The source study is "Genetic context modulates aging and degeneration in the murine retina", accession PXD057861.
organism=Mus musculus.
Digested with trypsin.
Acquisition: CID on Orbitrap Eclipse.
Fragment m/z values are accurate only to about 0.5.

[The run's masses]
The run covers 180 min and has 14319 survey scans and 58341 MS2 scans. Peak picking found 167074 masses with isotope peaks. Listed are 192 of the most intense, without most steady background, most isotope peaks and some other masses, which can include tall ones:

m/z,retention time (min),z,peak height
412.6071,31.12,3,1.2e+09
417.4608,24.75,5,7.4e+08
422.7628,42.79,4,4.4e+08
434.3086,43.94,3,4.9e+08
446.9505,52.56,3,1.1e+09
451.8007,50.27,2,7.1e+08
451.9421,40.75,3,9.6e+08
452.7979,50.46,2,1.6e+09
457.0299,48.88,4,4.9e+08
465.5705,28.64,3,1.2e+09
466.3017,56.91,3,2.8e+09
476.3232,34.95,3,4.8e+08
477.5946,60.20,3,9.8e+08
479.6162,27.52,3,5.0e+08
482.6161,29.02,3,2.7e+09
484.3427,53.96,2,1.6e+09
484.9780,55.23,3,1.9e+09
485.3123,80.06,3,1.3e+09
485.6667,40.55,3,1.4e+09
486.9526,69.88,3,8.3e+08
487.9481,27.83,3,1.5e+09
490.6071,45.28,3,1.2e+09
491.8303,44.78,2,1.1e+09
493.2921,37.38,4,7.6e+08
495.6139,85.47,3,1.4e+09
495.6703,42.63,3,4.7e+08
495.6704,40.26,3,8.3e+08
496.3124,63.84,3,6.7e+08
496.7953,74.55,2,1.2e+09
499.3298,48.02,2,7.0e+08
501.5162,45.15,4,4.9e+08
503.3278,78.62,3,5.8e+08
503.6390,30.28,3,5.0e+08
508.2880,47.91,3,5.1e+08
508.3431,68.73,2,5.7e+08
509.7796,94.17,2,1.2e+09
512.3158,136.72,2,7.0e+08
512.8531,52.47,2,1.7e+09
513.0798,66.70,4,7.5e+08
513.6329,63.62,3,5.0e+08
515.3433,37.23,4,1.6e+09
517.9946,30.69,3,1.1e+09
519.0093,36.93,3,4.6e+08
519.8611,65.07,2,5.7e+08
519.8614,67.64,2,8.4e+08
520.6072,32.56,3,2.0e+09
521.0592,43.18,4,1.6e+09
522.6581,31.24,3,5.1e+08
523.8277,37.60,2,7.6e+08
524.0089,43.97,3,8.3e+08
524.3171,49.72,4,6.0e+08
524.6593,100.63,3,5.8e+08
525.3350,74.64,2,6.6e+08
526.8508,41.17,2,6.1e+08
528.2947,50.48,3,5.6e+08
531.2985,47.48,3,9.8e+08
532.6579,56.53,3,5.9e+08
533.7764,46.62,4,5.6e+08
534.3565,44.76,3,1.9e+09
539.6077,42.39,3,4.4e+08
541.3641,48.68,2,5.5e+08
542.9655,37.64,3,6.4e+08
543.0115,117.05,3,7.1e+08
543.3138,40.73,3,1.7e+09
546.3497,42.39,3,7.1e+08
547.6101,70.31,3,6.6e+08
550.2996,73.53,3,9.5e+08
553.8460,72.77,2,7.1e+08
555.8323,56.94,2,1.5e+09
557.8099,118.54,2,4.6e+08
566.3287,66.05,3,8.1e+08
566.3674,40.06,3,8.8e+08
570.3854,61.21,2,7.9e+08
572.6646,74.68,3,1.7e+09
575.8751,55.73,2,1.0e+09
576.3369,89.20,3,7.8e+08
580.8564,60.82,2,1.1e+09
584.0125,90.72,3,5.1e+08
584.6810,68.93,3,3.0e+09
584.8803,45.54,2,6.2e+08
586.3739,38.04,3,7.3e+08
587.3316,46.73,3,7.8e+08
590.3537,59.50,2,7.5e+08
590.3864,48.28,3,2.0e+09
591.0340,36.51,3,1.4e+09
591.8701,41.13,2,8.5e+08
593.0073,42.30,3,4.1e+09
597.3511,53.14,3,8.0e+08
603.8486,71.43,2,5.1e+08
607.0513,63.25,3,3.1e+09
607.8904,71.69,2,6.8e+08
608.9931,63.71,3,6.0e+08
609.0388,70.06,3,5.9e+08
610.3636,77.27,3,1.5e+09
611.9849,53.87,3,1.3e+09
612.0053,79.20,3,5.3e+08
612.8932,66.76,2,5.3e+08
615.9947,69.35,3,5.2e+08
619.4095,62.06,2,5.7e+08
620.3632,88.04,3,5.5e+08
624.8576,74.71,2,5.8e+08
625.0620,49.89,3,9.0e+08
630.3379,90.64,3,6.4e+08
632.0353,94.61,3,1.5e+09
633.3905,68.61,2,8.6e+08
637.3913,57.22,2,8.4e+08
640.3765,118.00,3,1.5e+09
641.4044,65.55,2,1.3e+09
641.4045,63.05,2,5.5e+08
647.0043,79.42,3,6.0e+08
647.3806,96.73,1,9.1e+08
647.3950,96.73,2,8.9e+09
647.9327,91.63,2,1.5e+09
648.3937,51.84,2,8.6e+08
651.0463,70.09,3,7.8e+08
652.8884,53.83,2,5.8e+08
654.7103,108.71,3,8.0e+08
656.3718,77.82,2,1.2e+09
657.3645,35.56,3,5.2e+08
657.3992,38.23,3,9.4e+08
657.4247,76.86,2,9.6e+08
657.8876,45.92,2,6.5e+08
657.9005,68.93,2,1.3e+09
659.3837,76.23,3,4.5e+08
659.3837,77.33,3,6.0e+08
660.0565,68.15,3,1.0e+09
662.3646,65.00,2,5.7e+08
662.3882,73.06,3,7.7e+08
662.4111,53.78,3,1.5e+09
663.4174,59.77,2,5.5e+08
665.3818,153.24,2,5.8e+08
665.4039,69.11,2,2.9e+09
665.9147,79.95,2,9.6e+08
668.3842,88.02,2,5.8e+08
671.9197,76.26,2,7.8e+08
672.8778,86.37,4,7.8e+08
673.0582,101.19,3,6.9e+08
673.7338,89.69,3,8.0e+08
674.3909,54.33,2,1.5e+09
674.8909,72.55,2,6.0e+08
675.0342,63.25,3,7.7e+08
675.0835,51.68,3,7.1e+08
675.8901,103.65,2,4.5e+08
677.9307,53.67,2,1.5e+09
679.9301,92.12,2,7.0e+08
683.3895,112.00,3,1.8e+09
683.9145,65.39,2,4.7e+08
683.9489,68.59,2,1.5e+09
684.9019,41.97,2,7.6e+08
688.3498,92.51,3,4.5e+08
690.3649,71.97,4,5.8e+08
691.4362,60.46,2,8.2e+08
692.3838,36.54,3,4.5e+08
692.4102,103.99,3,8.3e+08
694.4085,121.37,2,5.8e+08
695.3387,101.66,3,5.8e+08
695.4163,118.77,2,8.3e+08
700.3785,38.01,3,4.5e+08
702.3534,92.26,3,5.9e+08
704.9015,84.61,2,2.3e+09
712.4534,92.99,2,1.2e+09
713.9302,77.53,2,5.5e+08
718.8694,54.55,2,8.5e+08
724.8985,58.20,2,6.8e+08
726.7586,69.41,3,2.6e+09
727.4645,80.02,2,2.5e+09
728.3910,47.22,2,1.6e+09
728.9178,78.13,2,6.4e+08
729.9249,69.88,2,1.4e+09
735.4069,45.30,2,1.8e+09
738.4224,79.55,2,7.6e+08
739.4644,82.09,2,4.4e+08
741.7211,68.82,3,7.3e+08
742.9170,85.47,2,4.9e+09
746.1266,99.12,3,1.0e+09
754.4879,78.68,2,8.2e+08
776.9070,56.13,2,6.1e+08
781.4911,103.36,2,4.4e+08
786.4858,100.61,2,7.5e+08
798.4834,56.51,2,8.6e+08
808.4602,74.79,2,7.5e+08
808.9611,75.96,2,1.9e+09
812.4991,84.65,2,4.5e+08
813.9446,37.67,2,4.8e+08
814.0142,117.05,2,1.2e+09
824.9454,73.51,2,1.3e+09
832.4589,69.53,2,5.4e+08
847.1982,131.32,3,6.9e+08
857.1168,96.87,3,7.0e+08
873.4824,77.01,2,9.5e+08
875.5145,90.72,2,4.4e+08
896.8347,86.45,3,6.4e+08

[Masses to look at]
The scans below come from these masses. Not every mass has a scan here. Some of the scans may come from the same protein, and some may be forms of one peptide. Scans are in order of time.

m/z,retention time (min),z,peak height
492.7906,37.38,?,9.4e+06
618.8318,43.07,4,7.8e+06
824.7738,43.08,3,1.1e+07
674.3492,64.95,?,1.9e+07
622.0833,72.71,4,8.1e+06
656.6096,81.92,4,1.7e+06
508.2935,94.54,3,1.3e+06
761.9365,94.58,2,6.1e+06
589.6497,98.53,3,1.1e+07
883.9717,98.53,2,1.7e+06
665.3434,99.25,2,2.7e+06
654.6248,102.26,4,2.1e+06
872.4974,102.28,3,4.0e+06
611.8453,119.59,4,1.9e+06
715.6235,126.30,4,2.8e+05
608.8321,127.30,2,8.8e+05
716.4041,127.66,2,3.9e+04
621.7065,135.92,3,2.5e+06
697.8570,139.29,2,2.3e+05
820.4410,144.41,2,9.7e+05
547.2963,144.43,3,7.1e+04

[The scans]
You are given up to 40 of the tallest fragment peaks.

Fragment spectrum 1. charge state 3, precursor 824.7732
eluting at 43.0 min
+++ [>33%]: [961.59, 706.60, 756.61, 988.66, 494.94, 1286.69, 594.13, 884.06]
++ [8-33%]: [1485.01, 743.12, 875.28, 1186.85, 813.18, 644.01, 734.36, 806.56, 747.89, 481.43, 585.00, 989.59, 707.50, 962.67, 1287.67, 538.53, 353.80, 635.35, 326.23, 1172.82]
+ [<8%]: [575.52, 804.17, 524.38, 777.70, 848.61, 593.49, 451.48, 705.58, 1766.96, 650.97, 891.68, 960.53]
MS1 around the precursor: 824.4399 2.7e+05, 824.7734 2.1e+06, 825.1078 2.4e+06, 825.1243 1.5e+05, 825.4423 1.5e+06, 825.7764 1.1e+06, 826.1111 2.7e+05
Peak labels: y4 2+ at 353.80, y1 at 451.48, b7 2+ at 481.43, y8 2+ at 494.94, y2 at 538.53, b3 at 575.52, y10-H2O 2+ at 585.00, y10 2+ at 594.13, b11 2+ at 644.01, y11 2+ at 650.97, y4 at 706.60, y4 M+1 at 707.50, b13 2+ at 743.12, y14-H2O 2+ or y14-NH3 2+ at 747.89, y14 2+ at 756.61, y5 at 777.70, b16 2+ at 848.61, b17-H2O 2+ at 875.28, b17 2+ at 884.06, y7 at 891.68, b7 at 961.59, b7 M+1 at 962.67, y8 at 988.66, y8 M+1 at 989.59, b10 at 1172.82, y10 at 1186.85, b11 at 1286.69, b11 M+1 at 1287.67, b13 at 1485.01, b17 at 1766.96
Plausible peptides:
* (+304.21)-QAASGNQPGGNPTPGGAPASK(+304.21)	confident
Source protein: a variant or close relative of Rod cGMP-specific 3',5'-cyclic phosphodiesterase subunit alpha (Pde6a, P27664)

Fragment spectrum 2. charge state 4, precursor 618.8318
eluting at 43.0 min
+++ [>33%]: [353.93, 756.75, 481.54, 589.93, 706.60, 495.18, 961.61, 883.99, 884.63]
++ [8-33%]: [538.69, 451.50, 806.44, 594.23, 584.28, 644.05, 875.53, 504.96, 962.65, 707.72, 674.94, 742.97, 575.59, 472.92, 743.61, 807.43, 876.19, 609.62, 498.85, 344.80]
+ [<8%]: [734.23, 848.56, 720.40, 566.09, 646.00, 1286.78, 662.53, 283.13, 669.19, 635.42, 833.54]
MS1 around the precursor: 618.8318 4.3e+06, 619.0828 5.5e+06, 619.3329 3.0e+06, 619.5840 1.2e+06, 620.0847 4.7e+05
Same neutral mass as scan 1, in a different charge state and at about the same time. Recurring here: that scan's b17 2+, y1, y2, y4, y4 2+, y8 2+, y10 2+ and y14 2+.
Peak labels: y4 2+ at 353.93, y1 at 451.50, b7 2+ at 481.54, y8 2+ at 495.18, y2 at 538.69, b3 at 575.59, y10 2+ at 594.23, y3 at 609.62, b11 2+ at 644.05, b4 at 662.53, y4 at 706.60, y4 M+1 at 707.72, b13-H2O 2+ at 734.23, b13 2+ at 742.97, y14 2+ at 756.75, b6 at 833.54, b16 2+ at 848.56, b17 2+ at 883.99, b7 at 961.61, b7 M+1 at 962.65, b11 at 1286.78
Plausible peptides:
* (+304.21)-QAASGNQPGGNPTPGGAPASK(+304.21)	confident
Source protein: a variant or close relative of Rod cGMP-specific 3',5'-cyclic phosphodiesterase subunit alpha (Pde6a, P27664)

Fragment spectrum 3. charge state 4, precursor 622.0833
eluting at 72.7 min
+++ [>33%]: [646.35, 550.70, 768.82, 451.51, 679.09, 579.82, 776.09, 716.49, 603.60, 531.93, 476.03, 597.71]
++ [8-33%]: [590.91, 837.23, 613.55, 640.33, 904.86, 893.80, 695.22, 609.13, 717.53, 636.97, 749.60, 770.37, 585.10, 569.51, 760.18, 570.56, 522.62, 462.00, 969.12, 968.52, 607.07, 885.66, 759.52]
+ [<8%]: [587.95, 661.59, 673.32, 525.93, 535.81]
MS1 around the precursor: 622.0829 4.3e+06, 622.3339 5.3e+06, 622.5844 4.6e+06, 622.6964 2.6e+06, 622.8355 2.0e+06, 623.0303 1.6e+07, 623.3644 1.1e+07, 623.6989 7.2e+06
Peak labels: b5 2+ or y7 2+ at 476.03, b11 3+ at 531.93, b2 at 569.51, y9 2+ at 587.95, y14 3+ at 590.91, b7 2+ at 607.07, y11 2+ at 695.22, b3 at 716.49, b3 M+1 at 717.53, b10-H2O 2+ or y12-H2O 2+ at 759.52, y12 2+ or b10 2+ at 768.82, y13 2+ at 837.23, y14 2+ at 885.66
Plausible peptides:
* (+304.21)-TYFPHFDVSHGSAQVK(+304.21)G	confident
Source protein: Hemoglobin subunit alpha (Hba, P01942) (or a close relative)

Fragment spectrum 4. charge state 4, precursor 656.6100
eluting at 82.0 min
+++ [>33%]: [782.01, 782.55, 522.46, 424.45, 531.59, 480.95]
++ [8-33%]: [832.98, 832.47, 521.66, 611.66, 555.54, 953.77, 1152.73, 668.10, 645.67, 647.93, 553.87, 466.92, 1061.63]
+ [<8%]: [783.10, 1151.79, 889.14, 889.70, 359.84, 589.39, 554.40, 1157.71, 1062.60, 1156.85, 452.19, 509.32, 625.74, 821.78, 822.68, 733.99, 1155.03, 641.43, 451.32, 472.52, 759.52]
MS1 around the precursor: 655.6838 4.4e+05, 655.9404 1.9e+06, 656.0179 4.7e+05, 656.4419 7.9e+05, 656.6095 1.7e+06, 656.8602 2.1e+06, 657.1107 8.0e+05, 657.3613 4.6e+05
Peak labels: b3 2+ at 359.84, b4 2+ or a1 at 424.45, y1 at 451.32, b1 at 452.19, b5 2+ at 480.95, y11 3+ at 521.66, b6 2+ at 531.59, y7 2+ at 553.87, y12 3+ at 555.54, y8 2+ at 611.66, b8 2+ at 645.67, y9 2+ at 668.10, b10 2+ at 759.52, y11 2+ at 782.01, y12 2+ at 832.47, y13 2+ at 889.14, y14 2+ at 953.77, b6 at 1061.63, b6 M+1 at 1062.60
Plausible peptides:
* (+304.21)-FHEEITPMLDGITNNRK(+304.21)	confident
Source protein: Rod cGMP-specific 3',5'-cyclic phosphodiesterase subunit alpha (Pde6a, P27664)

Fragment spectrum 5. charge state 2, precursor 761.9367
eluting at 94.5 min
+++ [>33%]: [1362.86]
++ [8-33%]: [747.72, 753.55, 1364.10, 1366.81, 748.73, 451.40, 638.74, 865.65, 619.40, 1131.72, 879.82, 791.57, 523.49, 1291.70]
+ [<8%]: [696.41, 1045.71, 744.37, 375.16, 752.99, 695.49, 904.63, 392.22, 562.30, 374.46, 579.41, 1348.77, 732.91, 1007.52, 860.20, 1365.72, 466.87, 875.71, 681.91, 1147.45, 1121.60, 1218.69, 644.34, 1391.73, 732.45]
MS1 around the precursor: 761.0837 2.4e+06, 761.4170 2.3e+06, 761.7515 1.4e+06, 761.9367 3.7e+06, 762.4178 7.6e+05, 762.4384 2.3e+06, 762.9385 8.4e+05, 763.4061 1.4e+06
Peak labels: b1 at 392.22, b3 at 619.40, y5 at 644.34, b4 at 732.45, prec-H2O 2+ at 752.99, y6 at 791.57, b5 at 879.82, y7 at 904.63, b6 at 1007.52, b7 at 1121.60, y9 at 1131.72, b9 at 1348.77
Plausible peptides:
* (+304.21)-SLNIFQNLNR	confident
Source protein: Rod cGMP-specific 3',5'-cyclic phosphodiesterase subunit alpha (Pde6a, P27664)

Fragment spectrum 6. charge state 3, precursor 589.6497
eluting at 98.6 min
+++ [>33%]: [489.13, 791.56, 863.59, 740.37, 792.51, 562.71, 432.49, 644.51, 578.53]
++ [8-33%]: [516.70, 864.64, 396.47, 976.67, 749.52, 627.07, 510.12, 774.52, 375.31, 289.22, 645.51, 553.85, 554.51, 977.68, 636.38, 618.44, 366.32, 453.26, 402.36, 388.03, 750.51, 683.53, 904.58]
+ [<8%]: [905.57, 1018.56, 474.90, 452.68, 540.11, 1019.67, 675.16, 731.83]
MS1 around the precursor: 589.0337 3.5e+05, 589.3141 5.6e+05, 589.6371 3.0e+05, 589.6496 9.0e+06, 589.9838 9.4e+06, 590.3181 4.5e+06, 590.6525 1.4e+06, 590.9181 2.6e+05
Relative to scan 5, the neutral mass is about 244.07 Da heavier. Recurring here: scan 5's y5, y6 and y7. Shifted by that mass: scan 5's b1 to 636.38 (b3 here), b3 to 863.59 (b5 here), b4 to 976.67 (b6 here).
Peak labels: y2 at 289.22, y6 2+ at 396.47, y3 at 402.36, b5 2+ at 432.49, b6 2+ at 489.13, y8 2+ at 510.12, b7 2+ at 562.71, b3-H2O at 618.44, b3 at 636.38, y5 at 644.51, y5 M+1 at 645.51, b9 2+ at 683.53, b10 2+ at 740.37, b4 at 749.52, b4 M+1 at 750.51, y6-NH3 at 774.52, y6 at 791.56, y6 M+1 at 792.51, b5 at 863.59, b5 M+1 at 864.64, y7 at 904.58, b6 at 976.67, b6 M+1 at 977.68, y8 at 1018.56, y8 M+1 at 1019.67
Plausible peptides:
* (+304.21)-DESLNIFQNLNR	confident
Source protein: Rod cGMP-specific 3',5'-cyclic phosphodiesterase subunit alpha (Pde6a, P27664)

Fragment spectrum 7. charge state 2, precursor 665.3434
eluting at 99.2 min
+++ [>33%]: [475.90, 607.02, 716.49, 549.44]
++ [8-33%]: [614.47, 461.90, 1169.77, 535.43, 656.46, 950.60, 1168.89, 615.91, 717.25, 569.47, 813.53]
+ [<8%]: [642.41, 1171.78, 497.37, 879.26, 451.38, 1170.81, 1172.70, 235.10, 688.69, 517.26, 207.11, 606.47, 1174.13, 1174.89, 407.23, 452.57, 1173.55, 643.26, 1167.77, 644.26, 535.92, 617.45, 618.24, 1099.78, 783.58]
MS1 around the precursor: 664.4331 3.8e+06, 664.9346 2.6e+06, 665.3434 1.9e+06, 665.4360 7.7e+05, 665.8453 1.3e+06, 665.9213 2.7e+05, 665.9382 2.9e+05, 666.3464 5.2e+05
Compared with scan 3, this peptide measures about 1155.63 Da lighter. Recurring here: scan 3's b2, b3 and b7 2+.
Peak labels: b5 2+ at 475.90, y4 at 517.26, b6 2+ at 549.44, b2 at 569.47, b7 2+ at 607.02, y5 at 614.47, prec-H2O 2+ at 656.46, b3 at 716.49, b4 at 813.53, b5 at 950.60
Plausible peptides:
* (+304.21)-TYFPHFDV	confident
Source protein: Hemoglobin subunit alpha (Hba, P01942) (or a close relative)

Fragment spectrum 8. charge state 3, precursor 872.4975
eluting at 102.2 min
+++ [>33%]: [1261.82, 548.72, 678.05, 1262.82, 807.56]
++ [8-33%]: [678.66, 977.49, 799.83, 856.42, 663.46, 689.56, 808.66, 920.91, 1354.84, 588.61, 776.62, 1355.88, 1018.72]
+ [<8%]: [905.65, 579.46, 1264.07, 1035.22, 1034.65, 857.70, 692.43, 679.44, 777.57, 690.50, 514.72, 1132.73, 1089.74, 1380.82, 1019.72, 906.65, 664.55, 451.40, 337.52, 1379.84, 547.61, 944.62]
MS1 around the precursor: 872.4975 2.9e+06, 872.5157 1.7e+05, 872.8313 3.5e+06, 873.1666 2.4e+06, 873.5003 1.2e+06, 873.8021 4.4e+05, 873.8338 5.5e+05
Peak labels: y1 at 451.40, y2 at 548.72, b3 at 588.61, y3 at 663.46, y3 M+1 at 664.55, y10 2+ at 678.05, b4 at 689.56, b4 M+1 at 690.50, y4 at 776.62, y4 M+1 at 777.57, b14 2+ at 799.83, b15 2+ at 856.42, b6 at 857.70, y5 at 905.65, b16 2+ at 920.91, b7 at 944.62, b17 2+ at 977.49, y6 at 1018.72, y6 M+1 at 1019.72, b18 2+ at 1034.65, y7 at 1089.74, b9 at 1132.73, b10 at 1261.82, b10 M+1 at 1262.82, y10 at 1354.84, y10 M+1 at 1355.88
Plausible peptides:
* (+304.21)-ALVTPASTSEPPAALELDPK(+304.21)	confident
Source protein: Receptor expression-enhancing protein 6 (Reep6, Q9JM62)

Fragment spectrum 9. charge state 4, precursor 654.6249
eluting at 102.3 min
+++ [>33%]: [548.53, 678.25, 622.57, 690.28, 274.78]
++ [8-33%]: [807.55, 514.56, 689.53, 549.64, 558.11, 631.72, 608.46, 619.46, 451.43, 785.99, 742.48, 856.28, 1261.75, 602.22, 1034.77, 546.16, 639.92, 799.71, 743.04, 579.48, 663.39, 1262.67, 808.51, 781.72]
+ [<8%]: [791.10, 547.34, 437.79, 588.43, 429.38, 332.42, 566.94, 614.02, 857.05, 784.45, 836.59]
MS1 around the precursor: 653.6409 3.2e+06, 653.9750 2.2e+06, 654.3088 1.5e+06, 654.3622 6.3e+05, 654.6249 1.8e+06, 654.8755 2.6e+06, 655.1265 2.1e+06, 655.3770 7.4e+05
Same neutral mass as scan 8, at another charge and at about the same time. The peaks in common include scan 8's b10, b14 2+, b15 2+, b18 2+, y1, y2, y3 and y10 2+.
Peak labels: y2 2+ at 274.78, y3 2+ at 332.42, b6 2+ at 429.38, y1 at 451.43, y2 at 548.53, y2 M+1 at 549.64, b9 2+ at 566.94, b3 at 588.43, b10-H2O 2+ at 622.57, b10 2+ at 631.72, y3 at 663.39, y10 2+ at 678.25, b4 at 689.53, y11 2+ at 742.48, y12 2+ at 785.99, b14 2+ at 799.71, y13 2+ at 836.59, b15 2+ at 856.28, b18 2+ at 1034.77, b10 at 1261.75, b10 M+1 at 1262.67
Plausible peptides:
* (+304.21)-ALVTPASTSEPPAALELDPK(+304.21)	confident
Source protein: Receptor expression-enhancing protein 6 (Reep6, Q9JM62)

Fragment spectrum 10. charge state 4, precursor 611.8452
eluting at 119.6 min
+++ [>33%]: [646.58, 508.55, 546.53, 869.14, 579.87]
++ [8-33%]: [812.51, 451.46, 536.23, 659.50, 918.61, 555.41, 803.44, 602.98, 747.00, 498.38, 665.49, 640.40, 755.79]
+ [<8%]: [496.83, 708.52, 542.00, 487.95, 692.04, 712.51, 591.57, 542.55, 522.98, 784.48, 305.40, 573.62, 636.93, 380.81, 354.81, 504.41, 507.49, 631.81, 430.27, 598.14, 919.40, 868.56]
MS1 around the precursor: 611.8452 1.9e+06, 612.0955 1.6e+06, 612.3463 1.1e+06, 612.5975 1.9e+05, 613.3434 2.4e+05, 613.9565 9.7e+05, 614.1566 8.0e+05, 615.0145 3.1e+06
Peak labels: y3 2+ at 305.40, b4 2+ at 380.81, y1 at 451.46, y2 at 508.55, b7 2+ at 522.98, b8 2+ at 573.62, y3-H2O at 591.57, b3 at 646.58, y4 at 708.52, b10 2+ at 712.51, b11-H2O 2+ at 747.00, b12 2+ at 812.51, b13 2+ at 869.14, b14 2+ at 918.61
Plausible peptides:
* (+304.21)-HGFNVGQTMFSLLVTGK(+304.21)	confident
Source protein: Rod cGMP-specific 3',5'-cyclic phosphodiesterase subunit alpha (Pde6a, P27664)

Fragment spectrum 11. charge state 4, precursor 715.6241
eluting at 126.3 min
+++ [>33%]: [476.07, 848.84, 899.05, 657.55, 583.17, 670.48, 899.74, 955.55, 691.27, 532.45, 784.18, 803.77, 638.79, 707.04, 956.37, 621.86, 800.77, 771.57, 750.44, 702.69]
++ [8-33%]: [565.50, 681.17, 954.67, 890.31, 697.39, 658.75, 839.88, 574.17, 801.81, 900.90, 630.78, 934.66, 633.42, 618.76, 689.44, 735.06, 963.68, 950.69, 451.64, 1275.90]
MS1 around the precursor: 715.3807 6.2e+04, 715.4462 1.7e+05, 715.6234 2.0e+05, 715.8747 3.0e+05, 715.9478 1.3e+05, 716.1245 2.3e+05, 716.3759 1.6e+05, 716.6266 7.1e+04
Peak labels: y9 2+ or b7 2+ at 532.45, y10 2+ or b8 2+ at 583.17, b3 at 618.76, y6 at 657.55, y6 M+1 at 658.75, b4 at 689.44, y7 at 771.57, y14 2+ at 784.18, b5 at 803.77, b13 2+ or y15 2+ at 848.84, b14-H2O 2+ or y16-H2O 2+ at 890.31, y16 2+ or b14 2+ at 899.05, y8 at 934.66, b6 at 950.69, b15-H2O 2+ at 954.67, y17 2+ at 955.55, b15 2+ at 963.68, b9-H2O at 1275.90
Plausible peptides:
* (+304.21)-TVLANFLTESSDITEYNPTQGVR	confident
Source protein: Intraflagellar transport protein 22 homolog (Ift22, Q9DAI2)

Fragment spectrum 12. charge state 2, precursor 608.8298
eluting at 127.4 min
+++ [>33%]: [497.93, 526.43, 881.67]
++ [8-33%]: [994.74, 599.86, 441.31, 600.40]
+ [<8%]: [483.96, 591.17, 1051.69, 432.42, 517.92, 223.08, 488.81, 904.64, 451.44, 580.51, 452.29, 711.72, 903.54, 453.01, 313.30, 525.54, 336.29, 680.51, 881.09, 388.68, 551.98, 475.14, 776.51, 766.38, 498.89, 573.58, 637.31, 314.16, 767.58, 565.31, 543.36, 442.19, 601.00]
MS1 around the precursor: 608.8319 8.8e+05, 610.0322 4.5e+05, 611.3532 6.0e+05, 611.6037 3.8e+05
Peak labels: y2 at 223.08, y3 at 336.29, y4-H2O at 432.42, prec-H2O 2+ at 599.86, b3 at 680.51, b5 at 881.67, b6 at 994.74, b7 at 1051.69
Plausible peptides:
* (+304.21)-FLDSNIGF	confident
Source protein: Rod cGMP-specific 3',5'-cyclic phosphodiesterase subunit alpha (Pde6a, P27664)

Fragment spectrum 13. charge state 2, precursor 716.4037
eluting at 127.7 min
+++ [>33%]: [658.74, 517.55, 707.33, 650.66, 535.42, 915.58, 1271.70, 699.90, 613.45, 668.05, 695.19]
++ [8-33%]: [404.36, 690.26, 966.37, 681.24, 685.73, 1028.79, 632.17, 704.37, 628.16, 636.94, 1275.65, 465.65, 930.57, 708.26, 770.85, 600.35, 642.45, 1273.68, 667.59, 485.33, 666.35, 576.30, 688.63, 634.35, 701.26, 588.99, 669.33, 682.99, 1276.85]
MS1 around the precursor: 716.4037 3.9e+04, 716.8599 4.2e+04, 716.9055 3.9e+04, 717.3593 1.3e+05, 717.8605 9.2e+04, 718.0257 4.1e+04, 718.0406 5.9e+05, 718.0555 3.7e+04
Peak labels: no ion series assigned
Plausible peptides: no peptide assigned

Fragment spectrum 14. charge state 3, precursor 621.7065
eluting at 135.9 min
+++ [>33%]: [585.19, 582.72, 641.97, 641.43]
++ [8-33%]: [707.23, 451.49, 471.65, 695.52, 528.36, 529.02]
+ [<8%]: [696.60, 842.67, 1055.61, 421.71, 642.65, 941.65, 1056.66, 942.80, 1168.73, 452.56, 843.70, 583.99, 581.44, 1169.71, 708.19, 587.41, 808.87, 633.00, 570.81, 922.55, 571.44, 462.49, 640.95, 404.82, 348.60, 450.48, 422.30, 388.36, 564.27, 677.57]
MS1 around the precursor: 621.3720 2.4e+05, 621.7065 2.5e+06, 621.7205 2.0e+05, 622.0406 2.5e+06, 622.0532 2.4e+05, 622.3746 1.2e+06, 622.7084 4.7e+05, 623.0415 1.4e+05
Peak labels: y1 at 451.49, y1 M+1 at 452.56, b5 2+ at 471.65, b6 2+ at 528.36, b2 at 581.44, y7 2+ or b7 2+ at 585.19, b8 2+ at 641.43, y3 or b3 at 695.52, b9 2+ at 707.23, b4 at 842.67, b4 M+1 at 843.70, b5 at 941.65, b5 M+1 at 942.80, b6 at 1055.61, b6 M+1 at 1056.66
Plausible peptides:
* (+304.21)-YLNFVNLIMK(+304.21)	confident
Source protein: Rod cGMP-specific 3',5'-cyclic phosphodiesterase subunit alpha (Pde6a, P27664)

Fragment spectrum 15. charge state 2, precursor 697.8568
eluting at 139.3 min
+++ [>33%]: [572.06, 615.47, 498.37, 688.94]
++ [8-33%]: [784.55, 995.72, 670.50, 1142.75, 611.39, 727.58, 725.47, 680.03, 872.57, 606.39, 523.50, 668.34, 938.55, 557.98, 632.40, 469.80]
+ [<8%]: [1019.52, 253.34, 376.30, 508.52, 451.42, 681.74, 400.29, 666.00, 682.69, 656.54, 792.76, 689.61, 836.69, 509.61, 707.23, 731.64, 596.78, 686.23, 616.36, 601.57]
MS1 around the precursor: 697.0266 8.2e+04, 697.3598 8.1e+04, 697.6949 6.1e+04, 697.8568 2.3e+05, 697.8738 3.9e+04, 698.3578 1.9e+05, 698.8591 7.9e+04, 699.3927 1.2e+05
Peak labels: y2 at 253.34, b1 at 376.30, y3 at 400.29, b2 at 523.50, y6 at 611.39, y7 at 668.34, b3 at 670.50, prec-H2O 2+ at 688.94, y8 at 725.47, b4 at 727.58, b5 at 784.55, y9 at 872.57, b7 at 938.55, b8 at 995.72, y10 at 1019.52, b9 at 1142.75
Plausible peptides:
* (+304.21)-AFFGGPGGFSF	confident
Source protein: DnaJ homolog subfamily C member 7 (Dnajc7, Q9QYI3)

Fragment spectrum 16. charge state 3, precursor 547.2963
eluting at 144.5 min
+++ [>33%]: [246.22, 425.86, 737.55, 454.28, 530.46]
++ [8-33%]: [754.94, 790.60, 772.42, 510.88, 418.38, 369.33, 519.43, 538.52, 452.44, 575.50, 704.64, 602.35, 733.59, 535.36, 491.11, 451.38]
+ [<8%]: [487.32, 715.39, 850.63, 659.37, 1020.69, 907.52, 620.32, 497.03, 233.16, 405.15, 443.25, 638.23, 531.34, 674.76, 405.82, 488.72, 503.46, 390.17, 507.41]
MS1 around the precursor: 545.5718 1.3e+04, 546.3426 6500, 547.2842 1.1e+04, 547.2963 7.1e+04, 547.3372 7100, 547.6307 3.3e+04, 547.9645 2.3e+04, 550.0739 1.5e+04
Peak labels: y2 at 233.16, b4 2+ at 369.33, b5 2+ at 425.86, b1 at 452.44, b6 2+ at 454.28, y4 at 491.11, b7 2+ at 510.88, b8 2+ at 575.50, y5-H2O at 602.35, y5 at 620.32, b10 2+ at 704.64, y6-H2O at 715.39, y6 at 733.59, b4 at 737.55, b11 2+ at 754.94, y7-H2O at 772.42, y7 at 790.60, b5 at 850.63, b6 at 907.52, b7 at 1020.69
Plausible peptides:
* (+304.21)-FADVLGLEEETL	confident
Source protein: Ubiquitin carboxyl-terminal hydrolase isozyme L1 (Uchl1, Q9R0P9)

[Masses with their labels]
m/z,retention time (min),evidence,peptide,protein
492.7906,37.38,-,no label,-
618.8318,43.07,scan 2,(+304.21)-QAASGNQPGGNPTPGGAPASK(+304.21),a variant or close relative of Pde6a
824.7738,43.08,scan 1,(+304.21)-QAASGNQPGGNPTPGGAPASK(+304.21),a variant or close relative of Pde6a
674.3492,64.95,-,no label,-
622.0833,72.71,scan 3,(+304.21)-TYFPHFDVSHGSAQVK(+304.21)G,Hba (or a close relative)
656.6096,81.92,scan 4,(+304.21)-FHEEITPMLDGITNNRK(+304.21),Pde6a
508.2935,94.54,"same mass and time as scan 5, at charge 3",(+304.21)-SLNIFQNLNR,Pde6a
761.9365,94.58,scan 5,(+304.21)-SLNIFQNLNR,Pde6a
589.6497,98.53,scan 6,(+304.21)-DESLNIFQNLNR,Pde6a
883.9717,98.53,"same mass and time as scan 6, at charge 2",(+304.21)-DESLNIFQNLNR,Pde6a
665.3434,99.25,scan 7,(+304.21)-TYFPHFDV,Hba (or a close relative)
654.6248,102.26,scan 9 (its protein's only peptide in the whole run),(+304.21)-ALVTPASTSEPPAALELDPK(+304.21),Reep6 (rests on one peptide)
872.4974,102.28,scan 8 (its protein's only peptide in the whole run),(+304.21)-ALVTPASTSEPPAALELDPK(+304.21),Reep6 (rests on one peptide)
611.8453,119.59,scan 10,(+304.21)-HGFNVGQTMFSLLVTGK(+304.21),Pde6a
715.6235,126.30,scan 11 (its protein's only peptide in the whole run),(+304.21)-TVLANFLTESSDITEYNPTQGVR,Ift22 (rests on one peptide)
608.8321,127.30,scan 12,(+304.21)-FLDSNIGF,Pde6a
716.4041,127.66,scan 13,no label,-
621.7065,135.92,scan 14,(+304.21)-YLNFVNLIMK(+304.21),Pde6a
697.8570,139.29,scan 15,(+304.21)-AFFGGPGGFSF,Dnajc7
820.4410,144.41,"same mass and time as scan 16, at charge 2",(+304.21)-FADVLGLEEETL,Uchl1
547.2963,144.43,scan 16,(+304.21)-FADVLGLEEETL,Uchl1

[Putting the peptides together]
- Scans 1, 2, 4, 5, 6, 10, 12 and 14: 7 peptides of Rod cGMP-specific 3',5'-cyclic phosphodiesterase subunit alpha (Pde6a, P27664) or of its close relatives.
- Scans 3 and 7: 2 peptides of Hemoglobin subunit alpha (Hba, P01942). These scans cover residues 42-58 of its 142 residues.